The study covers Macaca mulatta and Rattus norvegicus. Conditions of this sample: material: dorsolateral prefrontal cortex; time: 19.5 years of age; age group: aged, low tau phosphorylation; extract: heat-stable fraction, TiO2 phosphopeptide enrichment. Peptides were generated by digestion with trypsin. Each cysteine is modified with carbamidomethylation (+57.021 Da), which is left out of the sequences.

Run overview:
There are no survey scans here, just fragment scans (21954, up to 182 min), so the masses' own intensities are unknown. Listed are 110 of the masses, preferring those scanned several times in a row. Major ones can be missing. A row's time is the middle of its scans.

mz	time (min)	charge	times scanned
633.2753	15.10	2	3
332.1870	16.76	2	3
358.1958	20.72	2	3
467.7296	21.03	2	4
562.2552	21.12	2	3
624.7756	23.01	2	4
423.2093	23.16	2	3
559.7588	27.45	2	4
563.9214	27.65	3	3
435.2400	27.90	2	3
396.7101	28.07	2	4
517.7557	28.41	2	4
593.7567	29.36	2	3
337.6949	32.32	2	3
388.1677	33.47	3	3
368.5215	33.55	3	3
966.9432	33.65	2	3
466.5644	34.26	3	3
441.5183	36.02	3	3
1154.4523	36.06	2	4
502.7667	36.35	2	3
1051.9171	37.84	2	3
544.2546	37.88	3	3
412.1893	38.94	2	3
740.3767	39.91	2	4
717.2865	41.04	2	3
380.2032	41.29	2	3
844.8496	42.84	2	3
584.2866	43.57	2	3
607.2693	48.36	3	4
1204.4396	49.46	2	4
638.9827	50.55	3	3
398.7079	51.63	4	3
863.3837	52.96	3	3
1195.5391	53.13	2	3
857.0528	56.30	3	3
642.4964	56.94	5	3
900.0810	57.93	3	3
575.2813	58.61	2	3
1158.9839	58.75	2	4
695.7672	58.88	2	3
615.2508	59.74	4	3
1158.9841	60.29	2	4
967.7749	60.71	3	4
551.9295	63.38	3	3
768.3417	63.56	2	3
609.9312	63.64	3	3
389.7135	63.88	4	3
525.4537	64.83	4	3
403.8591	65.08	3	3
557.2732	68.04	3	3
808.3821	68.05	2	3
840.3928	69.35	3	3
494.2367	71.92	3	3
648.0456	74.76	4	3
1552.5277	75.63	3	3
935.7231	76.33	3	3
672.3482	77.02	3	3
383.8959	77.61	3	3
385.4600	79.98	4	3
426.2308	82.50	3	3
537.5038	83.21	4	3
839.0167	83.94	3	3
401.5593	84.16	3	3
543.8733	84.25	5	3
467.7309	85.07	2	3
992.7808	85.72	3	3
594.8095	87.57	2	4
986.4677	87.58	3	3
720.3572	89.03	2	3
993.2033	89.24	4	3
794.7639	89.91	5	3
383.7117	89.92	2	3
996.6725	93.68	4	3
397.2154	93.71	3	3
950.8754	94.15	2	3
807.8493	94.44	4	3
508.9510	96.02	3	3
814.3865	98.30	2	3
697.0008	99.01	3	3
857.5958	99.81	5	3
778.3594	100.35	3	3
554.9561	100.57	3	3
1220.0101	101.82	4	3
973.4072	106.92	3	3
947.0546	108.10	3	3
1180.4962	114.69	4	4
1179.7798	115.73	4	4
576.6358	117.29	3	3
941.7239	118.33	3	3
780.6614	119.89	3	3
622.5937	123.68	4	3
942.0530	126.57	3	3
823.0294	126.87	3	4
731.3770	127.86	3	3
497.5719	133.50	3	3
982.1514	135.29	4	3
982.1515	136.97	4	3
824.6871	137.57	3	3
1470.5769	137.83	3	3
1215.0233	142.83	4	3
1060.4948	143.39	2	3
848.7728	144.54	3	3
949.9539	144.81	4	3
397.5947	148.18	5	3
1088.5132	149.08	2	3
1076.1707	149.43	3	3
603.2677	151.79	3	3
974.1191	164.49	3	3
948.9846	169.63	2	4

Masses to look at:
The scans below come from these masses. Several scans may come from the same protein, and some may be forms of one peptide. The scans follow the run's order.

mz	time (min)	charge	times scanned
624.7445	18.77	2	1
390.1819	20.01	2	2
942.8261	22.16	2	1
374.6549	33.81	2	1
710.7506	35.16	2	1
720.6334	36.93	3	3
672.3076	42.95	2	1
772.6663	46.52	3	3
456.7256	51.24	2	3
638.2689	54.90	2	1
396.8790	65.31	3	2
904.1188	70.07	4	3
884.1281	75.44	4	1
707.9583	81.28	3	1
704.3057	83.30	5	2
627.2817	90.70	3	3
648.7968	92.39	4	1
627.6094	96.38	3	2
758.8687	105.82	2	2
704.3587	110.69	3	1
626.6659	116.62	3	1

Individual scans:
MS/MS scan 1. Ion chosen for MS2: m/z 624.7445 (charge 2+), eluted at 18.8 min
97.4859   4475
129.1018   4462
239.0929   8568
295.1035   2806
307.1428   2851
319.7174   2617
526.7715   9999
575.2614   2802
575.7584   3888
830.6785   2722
Top hit: KCCDYNTCK
Confidence: 0.60
From: ADAM metallopeptidase domain 18 (ADAM18, F7H3F8), if the peptide is right
Annotation: y1-18 = 129.1018, y2 = 307.1428

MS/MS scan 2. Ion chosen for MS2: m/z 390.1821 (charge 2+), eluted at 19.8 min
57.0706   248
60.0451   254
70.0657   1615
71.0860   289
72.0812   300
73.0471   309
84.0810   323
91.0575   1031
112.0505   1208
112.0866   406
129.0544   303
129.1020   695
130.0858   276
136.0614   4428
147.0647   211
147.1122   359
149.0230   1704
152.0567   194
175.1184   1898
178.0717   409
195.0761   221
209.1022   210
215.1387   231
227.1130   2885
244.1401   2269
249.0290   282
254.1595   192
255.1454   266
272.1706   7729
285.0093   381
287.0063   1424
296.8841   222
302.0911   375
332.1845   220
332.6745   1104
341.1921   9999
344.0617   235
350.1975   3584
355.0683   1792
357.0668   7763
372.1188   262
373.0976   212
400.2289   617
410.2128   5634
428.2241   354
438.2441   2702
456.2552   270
Top hit: SRSCGGR
Confidence: 0.80
From: Complement factor properdin (Cfp, A0ABZ3NNK5, Rattus norvegicus), if the peptide is right
Annotation: a1 = 60.0451, Imm-R-17 = 112.0866, y1 = 175.1184, b2-17 = 227.1130, b2 = 244.1401

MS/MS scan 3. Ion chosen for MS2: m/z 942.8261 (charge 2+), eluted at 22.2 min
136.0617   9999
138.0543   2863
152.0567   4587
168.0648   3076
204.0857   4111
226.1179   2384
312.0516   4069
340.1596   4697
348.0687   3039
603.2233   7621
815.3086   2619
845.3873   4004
Top hit: T(+79.97)HTGERPYGCS(+79.97)DCGK
Confidence: 0.40
Lower-ranked matches: T(+79.97)HT(+79.97)GERPYGCSDCGK, probability 0.15
Too few site-determining ions to place the modification firmly.
From: a variant or close relative of Zinc finger protein 44 (ZNF44, F6PRD9), if the peptide is right
Annotation (first sequence): none

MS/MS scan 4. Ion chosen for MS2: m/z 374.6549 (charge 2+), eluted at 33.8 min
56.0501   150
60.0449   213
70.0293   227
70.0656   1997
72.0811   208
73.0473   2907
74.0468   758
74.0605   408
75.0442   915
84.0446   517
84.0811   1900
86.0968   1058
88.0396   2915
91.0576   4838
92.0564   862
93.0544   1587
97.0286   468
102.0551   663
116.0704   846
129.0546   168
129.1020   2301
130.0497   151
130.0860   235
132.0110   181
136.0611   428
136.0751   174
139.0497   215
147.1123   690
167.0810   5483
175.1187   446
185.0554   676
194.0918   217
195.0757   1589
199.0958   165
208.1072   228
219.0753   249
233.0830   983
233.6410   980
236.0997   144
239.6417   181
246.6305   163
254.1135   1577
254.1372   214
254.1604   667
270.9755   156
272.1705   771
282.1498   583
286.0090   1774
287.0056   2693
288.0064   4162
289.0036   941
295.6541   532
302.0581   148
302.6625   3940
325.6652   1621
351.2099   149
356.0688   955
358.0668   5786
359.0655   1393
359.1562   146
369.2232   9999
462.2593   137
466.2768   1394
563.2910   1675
Top hit: no reliable match

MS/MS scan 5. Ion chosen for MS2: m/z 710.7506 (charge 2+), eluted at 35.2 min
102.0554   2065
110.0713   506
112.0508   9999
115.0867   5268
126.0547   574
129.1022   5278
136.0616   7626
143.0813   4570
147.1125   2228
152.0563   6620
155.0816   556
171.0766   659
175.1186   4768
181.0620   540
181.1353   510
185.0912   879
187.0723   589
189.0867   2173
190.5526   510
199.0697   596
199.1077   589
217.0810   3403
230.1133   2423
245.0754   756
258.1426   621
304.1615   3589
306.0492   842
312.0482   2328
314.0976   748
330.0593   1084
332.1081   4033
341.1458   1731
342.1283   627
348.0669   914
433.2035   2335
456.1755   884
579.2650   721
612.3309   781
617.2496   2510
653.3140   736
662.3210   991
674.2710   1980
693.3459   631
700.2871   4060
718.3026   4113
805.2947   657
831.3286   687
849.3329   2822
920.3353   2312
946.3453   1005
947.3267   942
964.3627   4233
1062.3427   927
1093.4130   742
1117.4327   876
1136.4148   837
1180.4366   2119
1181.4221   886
Top hit: AASEDMTS(+79.97)DEER
Confidence: 0.95
From: Protein capicua homolog (CIC, A0A1D5R6C9)
Annotation: Imm-E = 102.0554, a2 = 115.0867, b2 = 143.0813, y1 = 175.1186, b3 = 230.1133, y2 = 304.1615, internal SED-18 = 314.0976, internal SED = 332.1081, b4-18 = 341.1458, y3 = 433.2035, b5-18 = 456.1755, y5-98 = 617.2496, y6-98 = 718.3026, y7-98 = 849.3329, y8-98 = 964.3627, y8 = 1062.3427, y9-98 = 1093.4130, y10-98 = 1180.4366

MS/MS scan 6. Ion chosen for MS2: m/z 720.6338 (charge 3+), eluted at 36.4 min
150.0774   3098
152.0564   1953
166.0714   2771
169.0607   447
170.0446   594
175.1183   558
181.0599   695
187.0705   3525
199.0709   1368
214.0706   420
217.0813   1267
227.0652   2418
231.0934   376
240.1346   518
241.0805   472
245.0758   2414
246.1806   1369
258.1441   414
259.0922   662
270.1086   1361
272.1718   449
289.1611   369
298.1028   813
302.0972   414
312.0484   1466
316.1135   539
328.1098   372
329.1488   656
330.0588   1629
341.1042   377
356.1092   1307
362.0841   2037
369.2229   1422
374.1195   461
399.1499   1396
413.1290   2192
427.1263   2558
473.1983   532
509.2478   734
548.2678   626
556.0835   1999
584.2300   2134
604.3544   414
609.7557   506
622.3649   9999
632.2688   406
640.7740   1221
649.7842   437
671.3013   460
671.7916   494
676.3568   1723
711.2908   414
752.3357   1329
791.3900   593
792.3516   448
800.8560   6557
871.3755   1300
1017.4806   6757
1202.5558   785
Top hit: EDEGEPGDEGQPEDKGSQEK
Confidence: 0.90
From: Transcription elongation factor A like 6 (TCEAL6, F6V1R2)
Annotation: a2 = 217.0813, b2-18 = 227.0652, b2 = 245.0758, y2-18 = 258.1441, internal PGD = 270.1086, internal EGE-18 = 298.1028, internal DEG = 302.0972, internal EGE = 316.1135, b3-18 = 356.1092, b3 = 374.1195, internal EPGD = 399.1499, b4-18 = 413.1290, y9^2+ = 509.2478, y5 = 548.2678, internal PGDEGQ = 584.2300, y6 = 676.3568, y14^2+ = 752.3357, y7 = 791.3900, y15-17^2+ = 792.3516, y15^2+ = 800.8560, y9 = 1017.4806, y11 = 1202.5558

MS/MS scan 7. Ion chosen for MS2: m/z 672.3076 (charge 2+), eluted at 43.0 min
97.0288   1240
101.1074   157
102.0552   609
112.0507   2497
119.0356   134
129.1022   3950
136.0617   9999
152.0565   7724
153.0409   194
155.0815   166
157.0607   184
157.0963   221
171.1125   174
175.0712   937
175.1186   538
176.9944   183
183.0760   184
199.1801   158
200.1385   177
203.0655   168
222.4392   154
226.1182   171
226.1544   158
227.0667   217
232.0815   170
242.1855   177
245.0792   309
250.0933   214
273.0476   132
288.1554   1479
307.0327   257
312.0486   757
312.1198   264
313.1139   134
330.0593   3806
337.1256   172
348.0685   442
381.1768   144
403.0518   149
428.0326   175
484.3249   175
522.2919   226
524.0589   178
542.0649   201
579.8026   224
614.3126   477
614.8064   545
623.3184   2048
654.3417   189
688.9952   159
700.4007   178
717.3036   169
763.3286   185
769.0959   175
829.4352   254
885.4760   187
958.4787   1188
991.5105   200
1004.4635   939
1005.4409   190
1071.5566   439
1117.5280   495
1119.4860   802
Top hit: KLNKTDEEIS(+79.97)S
Confidence: 0.80
Lower-ranked matches: KLNKTDEEISS(+79.97), probability 0.15
Too few site-determining ions to place the modification firmly.
From: Syntaxin-binding protein 1 (Stxbp1, P61765, Rattus norvegicus)
Annotation (first sequence): a1 = 101.1074, Imm-E = 102.0552, y2-98 = 175.0712, b2 = 242.1855, y2 = 273.0476, y3-98 = 288.1554, b4 = 484.3249, precursor-98^2+ = 623.3184, b6 = 700.4007, b7 = 829.4352, b8 = 958.4787, y9-98 = 1004.4635, b9 = 1071.5566, y10-98 = 1117.5280

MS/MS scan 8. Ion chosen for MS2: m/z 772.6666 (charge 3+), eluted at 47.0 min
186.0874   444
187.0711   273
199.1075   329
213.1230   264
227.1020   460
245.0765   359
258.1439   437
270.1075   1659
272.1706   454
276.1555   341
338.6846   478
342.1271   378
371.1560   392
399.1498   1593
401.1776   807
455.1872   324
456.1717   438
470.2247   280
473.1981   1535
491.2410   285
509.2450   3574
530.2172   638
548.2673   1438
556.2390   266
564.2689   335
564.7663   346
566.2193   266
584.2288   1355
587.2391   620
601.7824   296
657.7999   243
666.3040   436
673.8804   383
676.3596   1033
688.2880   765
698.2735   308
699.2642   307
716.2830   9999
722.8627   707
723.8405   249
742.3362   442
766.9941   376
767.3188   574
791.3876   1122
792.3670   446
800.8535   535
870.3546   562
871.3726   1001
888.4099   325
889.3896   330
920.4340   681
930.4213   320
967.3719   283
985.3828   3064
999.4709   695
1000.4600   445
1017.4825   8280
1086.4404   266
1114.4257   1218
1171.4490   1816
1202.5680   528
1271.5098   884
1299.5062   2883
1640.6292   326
Relative to scan 6, the neutral mass is about 156.10 Da heavier. The peaks in common include scan 6's y5, y6, y7, y9, y9^2+, y11 and y15^2+. Moved by the same mass: scan 6's b2 to 401.1776 (b3 here), b3 to 530.2172 (b4 here).
Top hit: REDEGEPGDEGQPEDKGSQEK
Confidence: 0.99
From: Transcription elongation factor A like 6 (TCEAL6, F6V1R2)
Annotation: internal GQ = 186.0874, internal EG = 187.0711, internal EP-28 = 199.1075, internal EP = 227.1020, internal ED = 245.0765, y2-18 = 258.1439, internal PGD = 270.1075, y2 = 276.1555, y6^2+ = 338.6846, internal PED = 342.1271, internal EPGD = 399.1498, b3 = 401.1776, internal PGDEG = 456.1717, internal PEDK = 470.2247, y4 = 491.2410, y9^2+ = 509.2450, b4 = 530.2172, y5 = 548.2673, y10-18^2+ = 564.2689, y10-17^2+ = 564.7663, internal PGDEGQ = 584.2288, b5 = 587.2391, y11^2+ = 601.7824, y12-17^2+ = 657.7999, y12^2+ = 666.3040, y6 = 676.3596, a6 = 688.2880, b6-18 = 698.2735, b6-17 = 699.2642, b6 = 716.2830, precursor-17^3+ = 766.9941, y7 = 791.3876, y15^2+ = 800.8535, b8 = 870.3546, y8 = 920.4340, b9-18 = 967.3719, b9 = 985.3828, y9-18 = 999.4709, y9-17 = 1000.4600, y9 = 1017.4825, b10 = 1114.4257, b11 = 1171.4490, y11 = 1202.5680, a12 = 1271.5098, b12 = 1299.5062, b15 = 1640.6292

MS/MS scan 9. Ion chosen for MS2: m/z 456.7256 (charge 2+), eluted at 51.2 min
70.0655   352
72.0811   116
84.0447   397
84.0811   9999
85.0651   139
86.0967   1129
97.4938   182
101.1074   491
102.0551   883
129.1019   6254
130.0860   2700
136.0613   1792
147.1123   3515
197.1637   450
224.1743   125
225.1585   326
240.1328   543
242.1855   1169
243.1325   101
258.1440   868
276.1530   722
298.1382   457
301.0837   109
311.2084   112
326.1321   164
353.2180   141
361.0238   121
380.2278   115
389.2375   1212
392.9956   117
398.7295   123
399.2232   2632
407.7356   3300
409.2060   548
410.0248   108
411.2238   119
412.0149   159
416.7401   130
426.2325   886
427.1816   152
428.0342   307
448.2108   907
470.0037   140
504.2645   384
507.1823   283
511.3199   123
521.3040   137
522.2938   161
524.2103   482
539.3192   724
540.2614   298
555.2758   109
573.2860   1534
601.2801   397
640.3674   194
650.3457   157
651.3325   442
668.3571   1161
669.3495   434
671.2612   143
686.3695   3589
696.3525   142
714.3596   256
Top hit: KLS(+79.97)DLEK
Confidence: 0.98
From: CAP-Gly domain-containing protein (EGK_04303, G7N627)
Annotation: Imm-E-18 = 84.0447, Imm-K-17 = 84.0811, Imm-L/I = 86.0967, a1 = 101.1074, Imm-E = 102.0551, y1-18 = 129.1019, y1-17 = 130.0860, y1 = 147.1123, b2-18 = 224.1743, b2-17 = 225.1585, b2 = 242.1855, internal LE = 243.1325, y2-18 = 258.1440, y2 = 276.1530, b3-98 = 311.2084, y3 = 389.2375, precursor-98^2+ = 407.7356, b4-98 = 426.2325, precursor-17^2+ = 448.2108, y4 = 504.2645, b4-17 = 507.1823, b4 = 524.2103, b5-98 = 539.3192, y5-98 = 573.2860, b6-98 = 668.3571, y5 = 671.2612, y6-98 = 686.3695

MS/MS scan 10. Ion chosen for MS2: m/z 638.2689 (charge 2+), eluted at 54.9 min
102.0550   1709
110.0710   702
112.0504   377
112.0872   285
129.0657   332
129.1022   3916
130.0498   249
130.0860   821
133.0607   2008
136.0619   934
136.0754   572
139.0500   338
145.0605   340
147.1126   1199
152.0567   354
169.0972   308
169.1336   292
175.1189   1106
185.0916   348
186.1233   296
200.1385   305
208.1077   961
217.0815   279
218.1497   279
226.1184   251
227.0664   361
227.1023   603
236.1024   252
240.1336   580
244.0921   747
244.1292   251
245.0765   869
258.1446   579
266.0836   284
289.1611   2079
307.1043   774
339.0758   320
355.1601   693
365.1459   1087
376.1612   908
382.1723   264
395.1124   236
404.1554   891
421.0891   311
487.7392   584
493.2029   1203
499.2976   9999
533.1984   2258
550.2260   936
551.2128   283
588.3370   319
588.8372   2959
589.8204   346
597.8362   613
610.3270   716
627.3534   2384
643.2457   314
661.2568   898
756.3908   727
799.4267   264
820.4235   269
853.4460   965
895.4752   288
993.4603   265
Top hit: (-17.03)-QGSS(+79.97)PEQPLGGR
Confidence: 0.80
Lower-ranked matches: (-17.03)-QGS(+79.97)SPEQPLGGR, probability 0.10
Too few site-determining ions to place the modification firmly.
From: Tensin-1 (TNS3, A0A5F7ZT95)
Annotation (first sequence): Imm-E = 102.0550, Imm-R-17 = 112.0872, y1 = 175.1189, y3 = 289.1611, internal PEQ = 355.1601, y5 = 499.2976, b6-98 = 551.2128, y6-17 = 610.3270, y6 = 627.3534, y7 = 756.3908, y8 = 853.4460

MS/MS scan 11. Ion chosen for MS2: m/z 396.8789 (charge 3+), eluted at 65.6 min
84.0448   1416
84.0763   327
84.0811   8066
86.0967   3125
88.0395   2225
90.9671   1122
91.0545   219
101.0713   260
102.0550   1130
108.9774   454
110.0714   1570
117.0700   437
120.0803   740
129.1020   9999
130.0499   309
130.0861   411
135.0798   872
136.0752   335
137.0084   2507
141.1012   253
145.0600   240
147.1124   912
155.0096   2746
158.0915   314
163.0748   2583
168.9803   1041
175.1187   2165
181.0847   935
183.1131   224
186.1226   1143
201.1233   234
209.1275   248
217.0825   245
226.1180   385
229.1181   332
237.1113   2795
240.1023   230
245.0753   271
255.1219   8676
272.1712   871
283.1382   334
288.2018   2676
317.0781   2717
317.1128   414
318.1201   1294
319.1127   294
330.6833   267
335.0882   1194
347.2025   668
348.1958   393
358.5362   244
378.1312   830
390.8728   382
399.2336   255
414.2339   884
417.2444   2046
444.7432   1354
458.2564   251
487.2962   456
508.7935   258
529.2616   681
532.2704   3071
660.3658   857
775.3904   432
Top hit: DGKLDKDEIR
Confidence: 0.99
From: Reticulocalbin-1 (RCN1, H9EU26)
Annotation: Imm-E-18 = 84.0448, Imm-K-17 = 84.0811, Imm-L/I = 86.0967, a1 = 88.0395, Imm-E = 102.0550, a2 = 145.0600, y1-17 = 158.0915, y1 = 175.1187, y3^2+ = 209.1275, b3-18 = 283.1382, y2 = 288.2018, y5^2+ = 330.6833, y9^3+ = 358.5362, precursor-18^3+ = 390.8728, y3-18 = 399.2336, b4 = 414.2339, y3 = 417.2444, y7^2+ = 444.7432, y8^2+ = 508.7935, b5 = 529.2616, y4 = 532.2704, y5 = 660.3658, y6 = 775.3904

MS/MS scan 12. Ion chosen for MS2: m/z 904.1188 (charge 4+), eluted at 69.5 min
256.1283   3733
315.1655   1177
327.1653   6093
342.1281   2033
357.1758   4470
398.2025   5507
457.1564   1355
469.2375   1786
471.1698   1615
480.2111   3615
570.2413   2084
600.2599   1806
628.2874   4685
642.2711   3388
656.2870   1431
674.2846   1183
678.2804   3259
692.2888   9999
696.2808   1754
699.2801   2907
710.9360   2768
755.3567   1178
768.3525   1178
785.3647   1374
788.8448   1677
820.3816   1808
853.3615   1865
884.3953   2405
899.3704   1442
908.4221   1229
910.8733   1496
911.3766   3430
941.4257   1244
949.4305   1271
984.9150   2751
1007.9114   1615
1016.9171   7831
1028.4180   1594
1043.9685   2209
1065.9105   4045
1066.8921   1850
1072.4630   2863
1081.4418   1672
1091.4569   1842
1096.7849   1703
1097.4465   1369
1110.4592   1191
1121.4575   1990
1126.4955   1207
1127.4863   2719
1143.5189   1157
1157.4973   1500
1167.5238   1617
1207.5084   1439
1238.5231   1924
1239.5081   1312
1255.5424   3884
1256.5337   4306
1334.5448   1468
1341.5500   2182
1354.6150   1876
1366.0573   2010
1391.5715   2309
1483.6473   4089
Top hit: NLENEGKPEDEVEPDDEGKS(+79.97)DEEEKPDM(+15.99)EGK
Confidence: 0.99
From: Transcription elongation factor A like 6 (TCEAL6, F6V1R2)
Annotation: y3-18 = 315.1655, internal PED = 342.1281, b3 = 357.1758, internal EPDD = 457.1564, internal PEDE = 471.1698, y4 = 480.2111, internal PEDEV = 570.2413, b5 = 600.2599, y6-64 = 628.2874, internal PDDEGK = 642.2711, y6-18 = 674.2846, y6 = 692.2888, y12-98^2+ = 696.2808, internal PEDEVE = 699.2801, y18^3+ = 710.9360, b7-17 = 768.3525, y14-98^2+ = 788.8448, y7 = 820.3816, y15-98^2+ = 853.3615, y16-98^2+ = 910.8733, y8 = 949.4305, y18-98^2+ = 1016.9171, y18^2+ = 1065.9105, y19-98^2+ = 1081.4418, b10 = 1126.4955, y10-64 = 1143.5189, y10 = 1207.5084, b11-17 = 1238.5231, b11 = 1255.5424, b12 = 1354.6150, y24-98^2+ = 1366.0573, y12-98 = 1391.5715, b13 = 1483.6473

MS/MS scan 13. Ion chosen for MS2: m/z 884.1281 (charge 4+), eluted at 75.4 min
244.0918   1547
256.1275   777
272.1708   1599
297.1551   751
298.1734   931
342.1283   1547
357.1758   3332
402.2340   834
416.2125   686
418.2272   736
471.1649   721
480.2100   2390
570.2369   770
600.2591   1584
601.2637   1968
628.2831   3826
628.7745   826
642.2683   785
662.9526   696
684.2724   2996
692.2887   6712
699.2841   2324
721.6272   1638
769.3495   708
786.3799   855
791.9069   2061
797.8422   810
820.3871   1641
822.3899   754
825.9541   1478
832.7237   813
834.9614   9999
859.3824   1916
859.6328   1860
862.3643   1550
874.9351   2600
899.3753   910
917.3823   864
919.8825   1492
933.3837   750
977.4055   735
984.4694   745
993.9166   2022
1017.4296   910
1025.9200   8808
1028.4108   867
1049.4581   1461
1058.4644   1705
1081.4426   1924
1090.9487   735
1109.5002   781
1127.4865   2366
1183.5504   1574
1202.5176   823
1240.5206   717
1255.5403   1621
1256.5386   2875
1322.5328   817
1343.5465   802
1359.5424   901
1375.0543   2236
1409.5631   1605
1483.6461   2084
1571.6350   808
Against scan 12, the neutral mass is about 79.96 Da lighter. Shared peaks include scan 12's b3, b5, b11, b13, y4, y6 and y7. Shifted by that mass, divided by the ion's charge: scan 12's y18^2+ to 1025.9200, y18^3+ to 684.2724.
Top hit: NLENEGKPEDEVEPDDEGKSDEEEKPDM(+15.99)EGK
Confidence: 0.99
From: Transcription elongation factor A like 6 (TCEAL6, F6V1R2)
Annotation: internal EN = 244.0918, internal PED = 342.1283, b3 = 357.1758, y4-64 = 416.2125, y4 = 480.2100, internal PEDEV = 570.2369, b5 = 600.2591, internal PDDEGK = 642.2683, y18^3+ = 684.2724, y6 = 692.2887, internal PEDEVE = 699.2841, y14^2+ = 797.8422, y7 = 820.3871, y15^2+ = 862.3643, y16^2+ = 919.8825, y18-64^2+ = 993.9166, y18^2+ = 1025.9200, y19-18^2+ = 1081.4426, b11 = 1255.5403, y11 = 1322.5328, y24^2+ = 1375.0543, y12 = 1409.5631, b13 = 1483.6461

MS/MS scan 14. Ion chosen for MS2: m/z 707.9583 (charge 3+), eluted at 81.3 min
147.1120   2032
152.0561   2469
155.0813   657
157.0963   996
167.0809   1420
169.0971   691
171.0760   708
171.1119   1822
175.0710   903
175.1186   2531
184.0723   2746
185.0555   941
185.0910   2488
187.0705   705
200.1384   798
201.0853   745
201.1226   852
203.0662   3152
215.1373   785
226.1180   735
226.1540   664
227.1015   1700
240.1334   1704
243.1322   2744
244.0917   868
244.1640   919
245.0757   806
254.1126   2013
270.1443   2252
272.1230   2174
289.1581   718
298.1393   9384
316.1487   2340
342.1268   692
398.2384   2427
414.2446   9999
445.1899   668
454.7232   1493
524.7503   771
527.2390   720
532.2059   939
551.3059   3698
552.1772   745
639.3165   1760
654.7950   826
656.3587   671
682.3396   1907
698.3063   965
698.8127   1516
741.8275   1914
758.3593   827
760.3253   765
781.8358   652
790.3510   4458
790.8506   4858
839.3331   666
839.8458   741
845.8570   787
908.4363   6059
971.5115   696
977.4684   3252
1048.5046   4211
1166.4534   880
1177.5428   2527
Top hit: DSLEPSSMEAS(+79.97)PEMHPAAR
Confidence: 0.99
From: Brain enriched guanylate kinase associated (BEGAIN, A0A5F8A5D5)
Annotation: internal PS-28 = 157.0963, internal PS-18 = 167.0809, internal PA = 169.0971, a2 = 175.0710, y1 = 175.1186, b2-18 = 185.0555, internal PS = 185.0910, internal EA = 201.0853, internal SL = 201.1226, b2 = 203.0662, internal LE-28 = 215.1373, internal EP = 227.1015, internal PAA = 240.1334, internal LE = 243.1322, internal PSS-18 = 254.1126, internal PSS = 272.1230, b3-18 = 298.1393, b3 = 316.1487, y4 = 414.2446, b4 = 445.1899, y8^2+ = 454.7232, y10-98^2+ = 524.7503, internal PSSME = 532.2059, y5 = 551.3059, y12-98^2+ = 654.7950, y6 = 682.3396, b7-18 = 698.3063, y14-98^2+ = 741.8275, y15-98^2+ = 790.3510, y15-98^2+ iso1 = 790.8506, y15^2+ = 839.3331, y8 = 908.4363, y9-98 = 977.4684, y10-98 = 1048.5046, y11-98 = 1177.5428

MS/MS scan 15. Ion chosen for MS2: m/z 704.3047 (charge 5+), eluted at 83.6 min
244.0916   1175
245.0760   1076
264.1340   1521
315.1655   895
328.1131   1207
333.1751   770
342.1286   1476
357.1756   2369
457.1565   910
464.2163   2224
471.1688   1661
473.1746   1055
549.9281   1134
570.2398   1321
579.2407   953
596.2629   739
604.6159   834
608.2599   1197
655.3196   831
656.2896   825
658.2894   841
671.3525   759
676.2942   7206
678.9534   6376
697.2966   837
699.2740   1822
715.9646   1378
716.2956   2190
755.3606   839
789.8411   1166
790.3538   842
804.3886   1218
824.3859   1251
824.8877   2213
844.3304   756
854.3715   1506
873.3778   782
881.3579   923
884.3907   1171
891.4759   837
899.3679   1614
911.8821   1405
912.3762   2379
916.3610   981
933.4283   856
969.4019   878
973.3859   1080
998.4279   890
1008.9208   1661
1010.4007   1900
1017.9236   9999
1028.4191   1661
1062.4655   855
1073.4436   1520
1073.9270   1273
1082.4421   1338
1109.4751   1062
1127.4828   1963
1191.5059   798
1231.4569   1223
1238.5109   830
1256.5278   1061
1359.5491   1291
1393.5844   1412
Relative to scan 13, the neutral mass is about 16.00 Da lighter. Recurring here: scan 13's b3. Moved by the same mass, divided by the ion's charge: scan 13's y4 to 464.2163, y6 to 676.2942, y7 to 804.3886, y12 to 1393.5844, y14^2+ to 789.8411.
Top hit: NLENEGKPEDEVEPDDEGKSDEEEKPDMEGK
Confidence: 0.99
From: Transcription elongation factor A like 6 (TCEAL6, F6V1R2)
Annotation: internal EN = 244.0916, internal ED = 245.0760, y3-18 = 315.1655, internal PDD = 328.1131, y3 = 333.1751, internal PED = 342.1286, b3 = 357.1756, internal EPDD = 457.1565, y4 = 464.2163, internal PEDE = 471.1688, internal PEDEV = 570.2398, y5 = 579.2407, y10^2+ = 596.2629, y16^3+ = 608.2599, y6-18 = 658.2894, y6 = 676.2942, y18^3+ = 678.9534, y12^2+ = 697.2966, y14^2+ = 789.8411, y7 = 804.3886, y15^2+ = 854.3715, y16^2+ = 911.8821, y16^2+ iso1 = 912.3762, y8 = 933.4283, y17^2+ = 969.4019, y18-18^2+ = 1008.9208, y18^2+ = 1017.9236, y9 = 1062.4655, y19-18^2+ = 1073.4436, y19-17^2+ = 1073.9270, y19^2+ = 1082.4421, b10-17 = 1109.4751, y10 = 1191.5059, b11-17 = 1238.5109, y12 = 1393.5844

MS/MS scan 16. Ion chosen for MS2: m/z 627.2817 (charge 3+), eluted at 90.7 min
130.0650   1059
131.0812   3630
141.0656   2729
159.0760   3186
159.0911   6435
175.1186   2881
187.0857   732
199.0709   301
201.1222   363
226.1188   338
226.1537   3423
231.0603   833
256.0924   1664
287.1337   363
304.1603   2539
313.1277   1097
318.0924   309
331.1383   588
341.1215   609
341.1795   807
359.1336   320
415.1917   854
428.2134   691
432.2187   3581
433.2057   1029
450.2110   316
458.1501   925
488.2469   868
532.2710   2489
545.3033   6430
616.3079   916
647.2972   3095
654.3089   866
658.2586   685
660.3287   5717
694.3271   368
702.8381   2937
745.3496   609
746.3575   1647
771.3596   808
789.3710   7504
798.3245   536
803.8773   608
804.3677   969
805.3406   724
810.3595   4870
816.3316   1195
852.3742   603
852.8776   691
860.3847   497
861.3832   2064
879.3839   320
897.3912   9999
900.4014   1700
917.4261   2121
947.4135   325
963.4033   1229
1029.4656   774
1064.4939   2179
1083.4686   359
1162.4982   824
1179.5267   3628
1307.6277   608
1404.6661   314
Top hit: GTDDSPKDFQEDLQER
Confidence: 0.99
From: Transcription elongation factor A like 6 (TCEAL6, F6V1R2)
Annotation: a2 = 131.0812, b2-18 = 141.0656, b2 = 159.0760, y1 = 175.1186, internal PK = 226.1537, internal DD = 231.0603, b3-18 = 256.0924, y2-17 = 287.1337, y2 = 304.1603, internal DDS = 318.0924, internal PKD = 341.1795, y3-17 = 415.1917, internal DSPK = 428.2134, y3 = 432.2187, y7-18^2+ = 450.2110, b5-18 = 458.1501, internal PKDF = 488.2469, y4 = 545.3033, internal PKDFQ = 616.3079, y10^2+ = 654.3089, y5 = 660.3287, y11-17^2+ = 694.3271, y11^2+ = 702.8381, internal PKDFQE = 745.3496, y12^2+ = 746.3575, y6-18 = 771.3596, y6 = 789.3710, b8-18 = 798.3245, y13^2+ = 803.8773, b8 = 816.3316, y14-18^2+ = 852.3742, y14-17^2+ = 852.8776, y14^2+ = 861.3832, y7-17 = 900.4014, y7 = 917.4261, b9 = 963.4033, y8 = 1064.4939, y9-17 = 1162.4982, y9 = 1179.5267, y10 = 1307.6277, y11 = 1404.6661

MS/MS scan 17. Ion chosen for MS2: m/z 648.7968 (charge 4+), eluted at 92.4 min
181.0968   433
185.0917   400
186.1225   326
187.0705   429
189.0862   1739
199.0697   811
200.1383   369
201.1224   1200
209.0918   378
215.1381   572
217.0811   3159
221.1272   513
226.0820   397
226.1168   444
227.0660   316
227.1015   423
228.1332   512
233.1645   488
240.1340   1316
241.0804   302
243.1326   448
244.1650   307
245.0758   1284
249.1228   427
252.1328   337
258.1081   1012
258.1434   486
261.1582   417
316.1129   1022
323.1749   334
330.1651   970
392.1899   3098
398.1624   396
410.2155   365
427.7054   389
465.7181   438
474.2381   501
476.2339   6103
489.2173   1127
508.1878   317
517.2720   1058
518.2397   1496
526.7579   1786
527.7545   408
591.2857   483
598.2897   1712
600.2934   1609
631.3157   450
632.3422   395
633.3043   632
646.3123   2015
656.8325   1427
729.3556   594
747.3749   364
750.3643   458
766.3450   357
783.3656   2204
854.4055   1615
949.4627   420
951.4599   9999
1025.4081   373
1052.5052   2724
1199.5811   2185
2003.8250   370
Top hit: TSS(+79.97)PRSPPSSSEIFTPAHEENVR
Confidence: 0.50
Lower-ranked matches: TSSPRS(+79.97)PPSSSEIFTPAHEENVR, probability 0.35
Too few site-determining ions to place the modification firmly.
From: Protein FAM195B (EGK_09100, G7NHA3)
Annotation (first sequence): internal SP = 185.0917, b2 = 189.0862, internal SE-18 = 199.0697, internal EI-28 = 215.1381, internal SE = 217.0811, internal FT-28 = 221.1272, internal IF-28 = 233.1645, internal EI = 243.1326, internal FT = 249.1228, b3-98 = 258.1081, internal IF = 261.1582, internal SEI = 330.1651, y6^2+ = 392.1899, y7^2+ = 427.7054, y8^2+ = 476.2339, internal SS(+79.97)PR = 508.1878, y4 = 517.2720, y9-17^2+ = 518.2397, y9^2+ = 526.7579, y10-18^2+ = 591.2857, b6-98 = 598.2897, y10^2+ = 600.2934, y5 = 646.3123, y11^2+ = 656.8325, y6-17 = 766.3450, y6 = 783.3656, y7 = 854.4055, y8 = 951.4599, y9 = 1052.5052, y10 = 1199.5811

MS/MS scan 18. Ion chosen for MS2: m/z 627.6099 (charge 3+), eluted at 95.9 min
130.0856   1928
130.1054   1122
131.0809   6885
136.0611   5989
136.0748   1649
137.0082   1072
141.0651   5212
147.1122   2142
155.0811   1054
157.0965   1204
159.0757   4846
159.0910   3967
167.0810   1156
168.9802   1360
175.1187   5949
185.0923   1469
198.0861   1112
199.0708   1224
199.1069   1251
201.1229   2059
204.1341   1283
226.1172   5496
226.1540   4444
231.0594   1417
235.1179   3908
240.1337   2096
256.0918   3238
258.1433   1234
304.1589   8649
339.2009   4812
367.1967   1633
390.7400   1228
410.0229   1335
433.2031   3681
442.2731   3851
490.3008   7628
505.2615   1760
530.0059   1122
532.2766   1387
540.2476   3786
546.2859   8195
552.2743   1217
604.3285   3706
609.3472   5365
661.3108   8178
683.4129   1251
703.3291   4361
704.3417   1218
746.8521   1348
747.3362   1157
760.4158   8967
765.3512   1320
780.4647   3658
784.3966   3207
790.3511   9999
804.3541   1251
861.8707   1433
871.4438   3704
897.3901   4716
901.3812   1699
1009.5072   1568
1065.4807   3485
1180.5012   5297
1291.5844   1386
Compared with scan 16, the neutral mass is about 0.98 Da heavier. The peaks in common include scan 16's b2, y1 and y2. Shifted by that mass: that scan's y3 to 433.2031, y4 to 546.2859, y5 to 661.3108, y6 to 790.3511, y8 to 1065.4807.
Top hit: GTDDSPKDFQEDLQ(+0.98)ER
Confidence: 0.99
From: Transcription elongation factor A like 6 (TCEAL6, F6V1R2)
Annotation: a2 = 131.0809, b2-18 = 141.0651, internal SP-28 = 157.0965, b2 = 159.0757, internal SP-18 = 167.0810, y1 = 175.1187, internal SP = 185.0923, internal PK = 226.1540, internal DD = 231.0594, b3-18 = 256.0918, y2 = 304.1589, y3 = 433.2031, y4 = 546.2859, y5 = 661.3108, y11^2+ = 703.3291, y12^2+ = 746.8521, y6 = 790.3511, y13^2+ = 804.3541, y14^2+ = 861.8707, y7-17 = 901.3812, y8 = 1065.4807, y9 = 1180.5012, y10-17 = 1291.5844

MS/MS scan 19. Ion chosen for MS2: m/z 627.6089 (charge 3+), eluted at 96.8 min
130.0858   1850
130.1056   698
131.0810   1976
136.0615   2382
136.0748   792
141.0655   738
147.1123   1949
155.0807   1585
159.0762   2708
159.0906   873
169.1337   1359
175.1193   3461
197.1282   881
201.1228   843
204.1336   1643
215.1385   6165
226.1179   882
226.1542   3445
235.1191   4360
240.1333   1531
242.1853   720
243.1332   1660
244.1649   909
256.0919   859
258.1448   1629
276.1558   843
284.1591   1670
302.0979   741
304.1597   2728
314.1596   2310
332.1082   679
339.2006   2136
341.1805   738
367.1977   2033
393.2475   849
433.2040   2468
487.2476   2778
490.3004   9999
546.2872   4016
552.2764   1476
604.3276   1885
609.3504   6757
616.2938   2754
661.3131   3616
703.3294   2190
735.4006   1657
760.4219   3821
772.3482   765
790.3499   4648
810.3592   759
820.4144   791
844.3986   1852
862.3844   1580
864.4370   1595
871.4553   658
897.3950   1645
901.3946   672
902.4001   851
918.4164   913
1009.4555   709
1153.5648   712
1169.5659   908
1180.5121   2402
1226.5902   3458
The same precursor as scan 18. Shared peaks include that scan's y1, y2, y3, y4, y5, y6, y9 and y11^2+.
Top hit: GTDDSPKDFQEDLQ(+0.98)ER
Confidence: 0.99
From: Transcription elongation factor A like 6 (TCEAL6, F6V1R2)
Annotation: a2 = 131.0810, b2-18 = 141.0655, b2 = 159.0762, y1 = 175.1193, b3-18 = 256.0919, y2 = 304.1597, internal TDD = 332.1082, internal PKD = 341.1805, y3 = 433.2040, y4 = 546.2872, y5 = 661.3131, y11^2+ = 703.3294, y6-18 = 772.3482, y6 = 790.3499, y7-17 = 901.3946, y7 = 918.4164, y9 = 1180.5121

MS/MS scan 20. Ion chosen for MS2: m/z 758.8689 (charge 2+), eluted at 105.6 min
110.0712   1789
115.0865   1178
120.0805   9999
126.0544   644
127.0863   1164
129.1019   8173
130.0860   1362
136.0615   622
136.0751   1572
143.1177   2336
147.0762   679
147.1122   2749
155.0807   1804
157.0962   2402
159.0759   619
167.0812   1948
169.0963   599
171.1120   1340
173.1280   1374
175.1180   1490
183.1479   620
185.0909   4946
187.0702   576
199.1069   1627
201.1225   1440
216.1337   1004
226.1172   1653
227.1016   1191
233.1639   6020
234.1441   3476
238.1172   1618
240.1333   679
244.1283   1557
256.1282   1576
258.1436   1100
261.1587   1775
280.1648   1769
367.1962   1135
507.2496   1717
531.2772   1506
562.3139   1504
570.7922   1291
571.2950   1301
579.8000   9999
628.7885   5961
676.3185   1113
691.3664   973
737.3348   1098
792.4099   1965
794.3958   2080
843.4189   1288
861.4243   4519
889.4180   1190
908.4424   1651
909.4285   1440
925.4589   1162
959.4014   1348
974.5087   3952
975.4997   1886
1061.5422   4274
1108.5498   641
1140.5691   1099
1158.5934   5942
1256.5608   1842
Top hit: FLPSIS(+79.97)TENTLSK
Confidence: 0.98
From: Proenkephalin-B (PDYN, F6R267)
Annotation: Imm-F = 120.0805, y1-18 = 129.1019, y1-17 = 130.0860, y1 = 147.1122, internal PS-28 = 157.0962, internal PS-18 = 167.0812, internal SI-28 = 173.1280, internal PS = 185.0909, internal SI = 201.1225, y2-18 = 216.1337, a2 = 233.1639, y2 = 234.1441, b2 = 261.1587, y10-98^2+ = 531.2772, y5 = 562.3139, y11-98^2+ = 579.8000, y11^2+ = 628.7885, y12-18^2+ = 676.3185, y6 = 691.3664, y7 = 792.4099, y8-98 = 861.4243, y8 = 959.4014, y9-98 = 974.5087, y10-98 = 1061.5422, y11-98 = 1158.5934, y11 = 1256.5608

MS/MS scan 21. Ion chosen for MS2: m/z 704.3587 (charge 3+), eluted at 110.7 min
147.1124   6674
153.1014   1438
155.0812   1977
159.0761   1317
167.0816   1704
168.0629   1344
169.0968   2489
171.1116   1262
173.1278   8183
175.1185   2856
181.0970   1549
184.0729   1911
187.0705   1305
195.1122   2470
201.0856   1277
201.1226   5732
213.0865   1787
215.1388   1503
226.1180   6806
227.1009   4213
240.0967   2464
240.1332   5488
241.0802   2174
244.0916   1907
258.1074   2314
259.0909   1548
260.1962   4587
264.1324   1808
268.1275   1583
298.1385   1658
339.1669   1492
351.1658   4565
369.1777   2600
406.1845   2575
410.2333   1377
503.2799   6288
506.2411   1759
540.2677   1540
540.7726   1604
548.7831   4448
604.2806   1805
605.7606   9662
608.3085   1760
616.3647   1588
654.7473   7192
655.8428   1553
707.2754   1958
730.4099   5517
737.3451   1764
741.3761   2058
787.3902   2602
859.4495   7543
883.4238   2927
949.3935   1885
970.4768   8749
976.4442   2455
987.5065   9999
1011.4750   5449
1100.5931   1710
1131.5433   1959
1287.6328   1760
Top hit: (-17.03)-QKEKEEQQLQENINELK
Confidence: 0.99
From: Early endosome antigen 1 (EEA1, A0A5F7ZEM7)
Annotation: y1 = 147.1124, internal EQ-18 = 240.0967, b2 = 240.1332, internal EE-18 = 241.0802, internal EN = 244.0916, internal EQ = 258.1074, internal EE = 259.0909, y2 = 260.1962, b3-18 = 351.1658, b3 = 369.1777, y4 = 503.2799, b8^2+ = 506.2411, b5-18 = 608.3085, y5 = 616.3647, y6 = 730.4099, b6-18 = 737.3451, y7 = 859.4495, y8-17 = 970.4768, y8 = 987.5065, b8 = 1011.4750, y9 = 1100.5931

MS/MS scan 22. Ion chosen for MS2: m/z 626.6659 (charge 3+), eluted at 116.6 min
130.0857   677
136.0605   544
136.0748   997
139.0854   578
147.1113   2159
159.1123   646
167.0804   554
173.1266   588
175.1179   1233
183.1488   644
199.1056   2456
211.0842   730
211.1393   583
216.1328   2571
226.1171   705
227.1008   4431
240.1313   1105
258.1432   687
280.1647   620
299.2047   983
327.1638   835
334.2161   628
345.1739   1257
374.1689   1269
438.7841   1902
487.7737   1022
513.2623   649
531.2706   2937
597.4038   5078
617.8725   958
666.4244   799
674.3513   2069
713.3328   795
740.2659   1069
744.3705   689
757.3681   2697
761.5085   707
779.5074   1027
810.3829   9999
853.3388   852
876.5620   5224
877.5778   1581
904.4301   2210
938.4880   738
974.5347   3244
Top hit: none found

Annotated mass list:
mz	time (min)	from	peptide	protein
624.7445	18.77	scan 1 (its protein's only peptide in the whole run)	KCCDYNTCK (uncertain)	ADAM18, if the peptide is right (rests on one peptide)
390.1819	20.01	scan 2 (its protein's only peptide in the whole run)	SRSCGGR (uncertain)	Cfp, if the peptide is right (rests on one peptide)
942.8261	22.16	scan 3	T(+79.97)HTGERPYGCS(+79.97)DCGK (only a guess)	a variant or close relative of ZNF44, if the peptide is right
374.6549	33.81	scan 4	unknown	-
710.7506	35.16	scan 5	AASEDMTS(+79.97)DEER	CIC
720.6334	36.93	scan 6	EDEGEPGDEGQPEDKGSQEK	TCEAL6
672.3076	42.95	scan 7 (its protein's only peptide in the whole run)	KLNKTDEEIS(+79.97)S (site uncertain)	Stxbp1 (rests on one peptide)
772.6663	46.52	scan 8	REDEGEPGDEGQPEDKGSQEK	TCEAL6
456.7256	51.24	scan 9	KLS(+79.97)DLEK	CAP-Gly domain-containing protein (G7N627)
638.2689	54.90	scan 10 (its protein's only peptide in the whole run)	(-17.03)-QGSS(+79.97)PEQPLGGR (site uncertain)	TNS3 (rests on one peptide)
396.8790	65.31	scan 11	DGKLDKDEIR	RCN1
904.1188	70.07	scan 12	NLENEGKPEDEVEPDDEGKS(+79.97)DEEEKPDM(+15.99)EGK	TCEAL6
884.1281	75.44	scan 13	NLENEGKPEDEVEPDDEGKSDEEEKPDM(+15.99)EGK	TCEAL6
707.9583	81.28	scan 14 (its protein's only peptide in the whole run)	DSLEPSSMEAS(+79.97)PEMHPAAR	BEGAIN (rests on one peptide)
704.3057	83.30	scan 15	NLENEGKPEDEVEPDDEGKSDEEEKPDMEGK	TCEAL6
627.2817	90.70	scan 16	GTDDSPKDFQEDLQER	TCEAL6
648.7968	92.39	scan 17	TSS(+79.97)PRSPPSSSEIFTPAHEENVR (site uncertain)	Protein FAM195B (G7NHA3)
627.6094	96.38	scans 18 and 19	GTDDSPKDFQEDLQ(+0.98)ER	TCEAL6
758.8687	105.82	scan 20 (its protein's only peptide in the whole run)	FLPSIS(+79.97)TENTLSK	PDYN (rests on one peptide)
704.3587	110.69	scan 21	(-17.03)-QKEKEEQQLQENINELK	EEA1
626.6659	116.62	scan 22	unknown	-

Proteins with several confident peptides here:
- Scans 6, 8, 12, 13, 15, 16, 18 and 19: 4 peptides of Transcription elongation factor A like 6 (TCEAL6, F6V1R2). These scans cover residues 11-41, 48-68 and 117-132 of its 200 residues.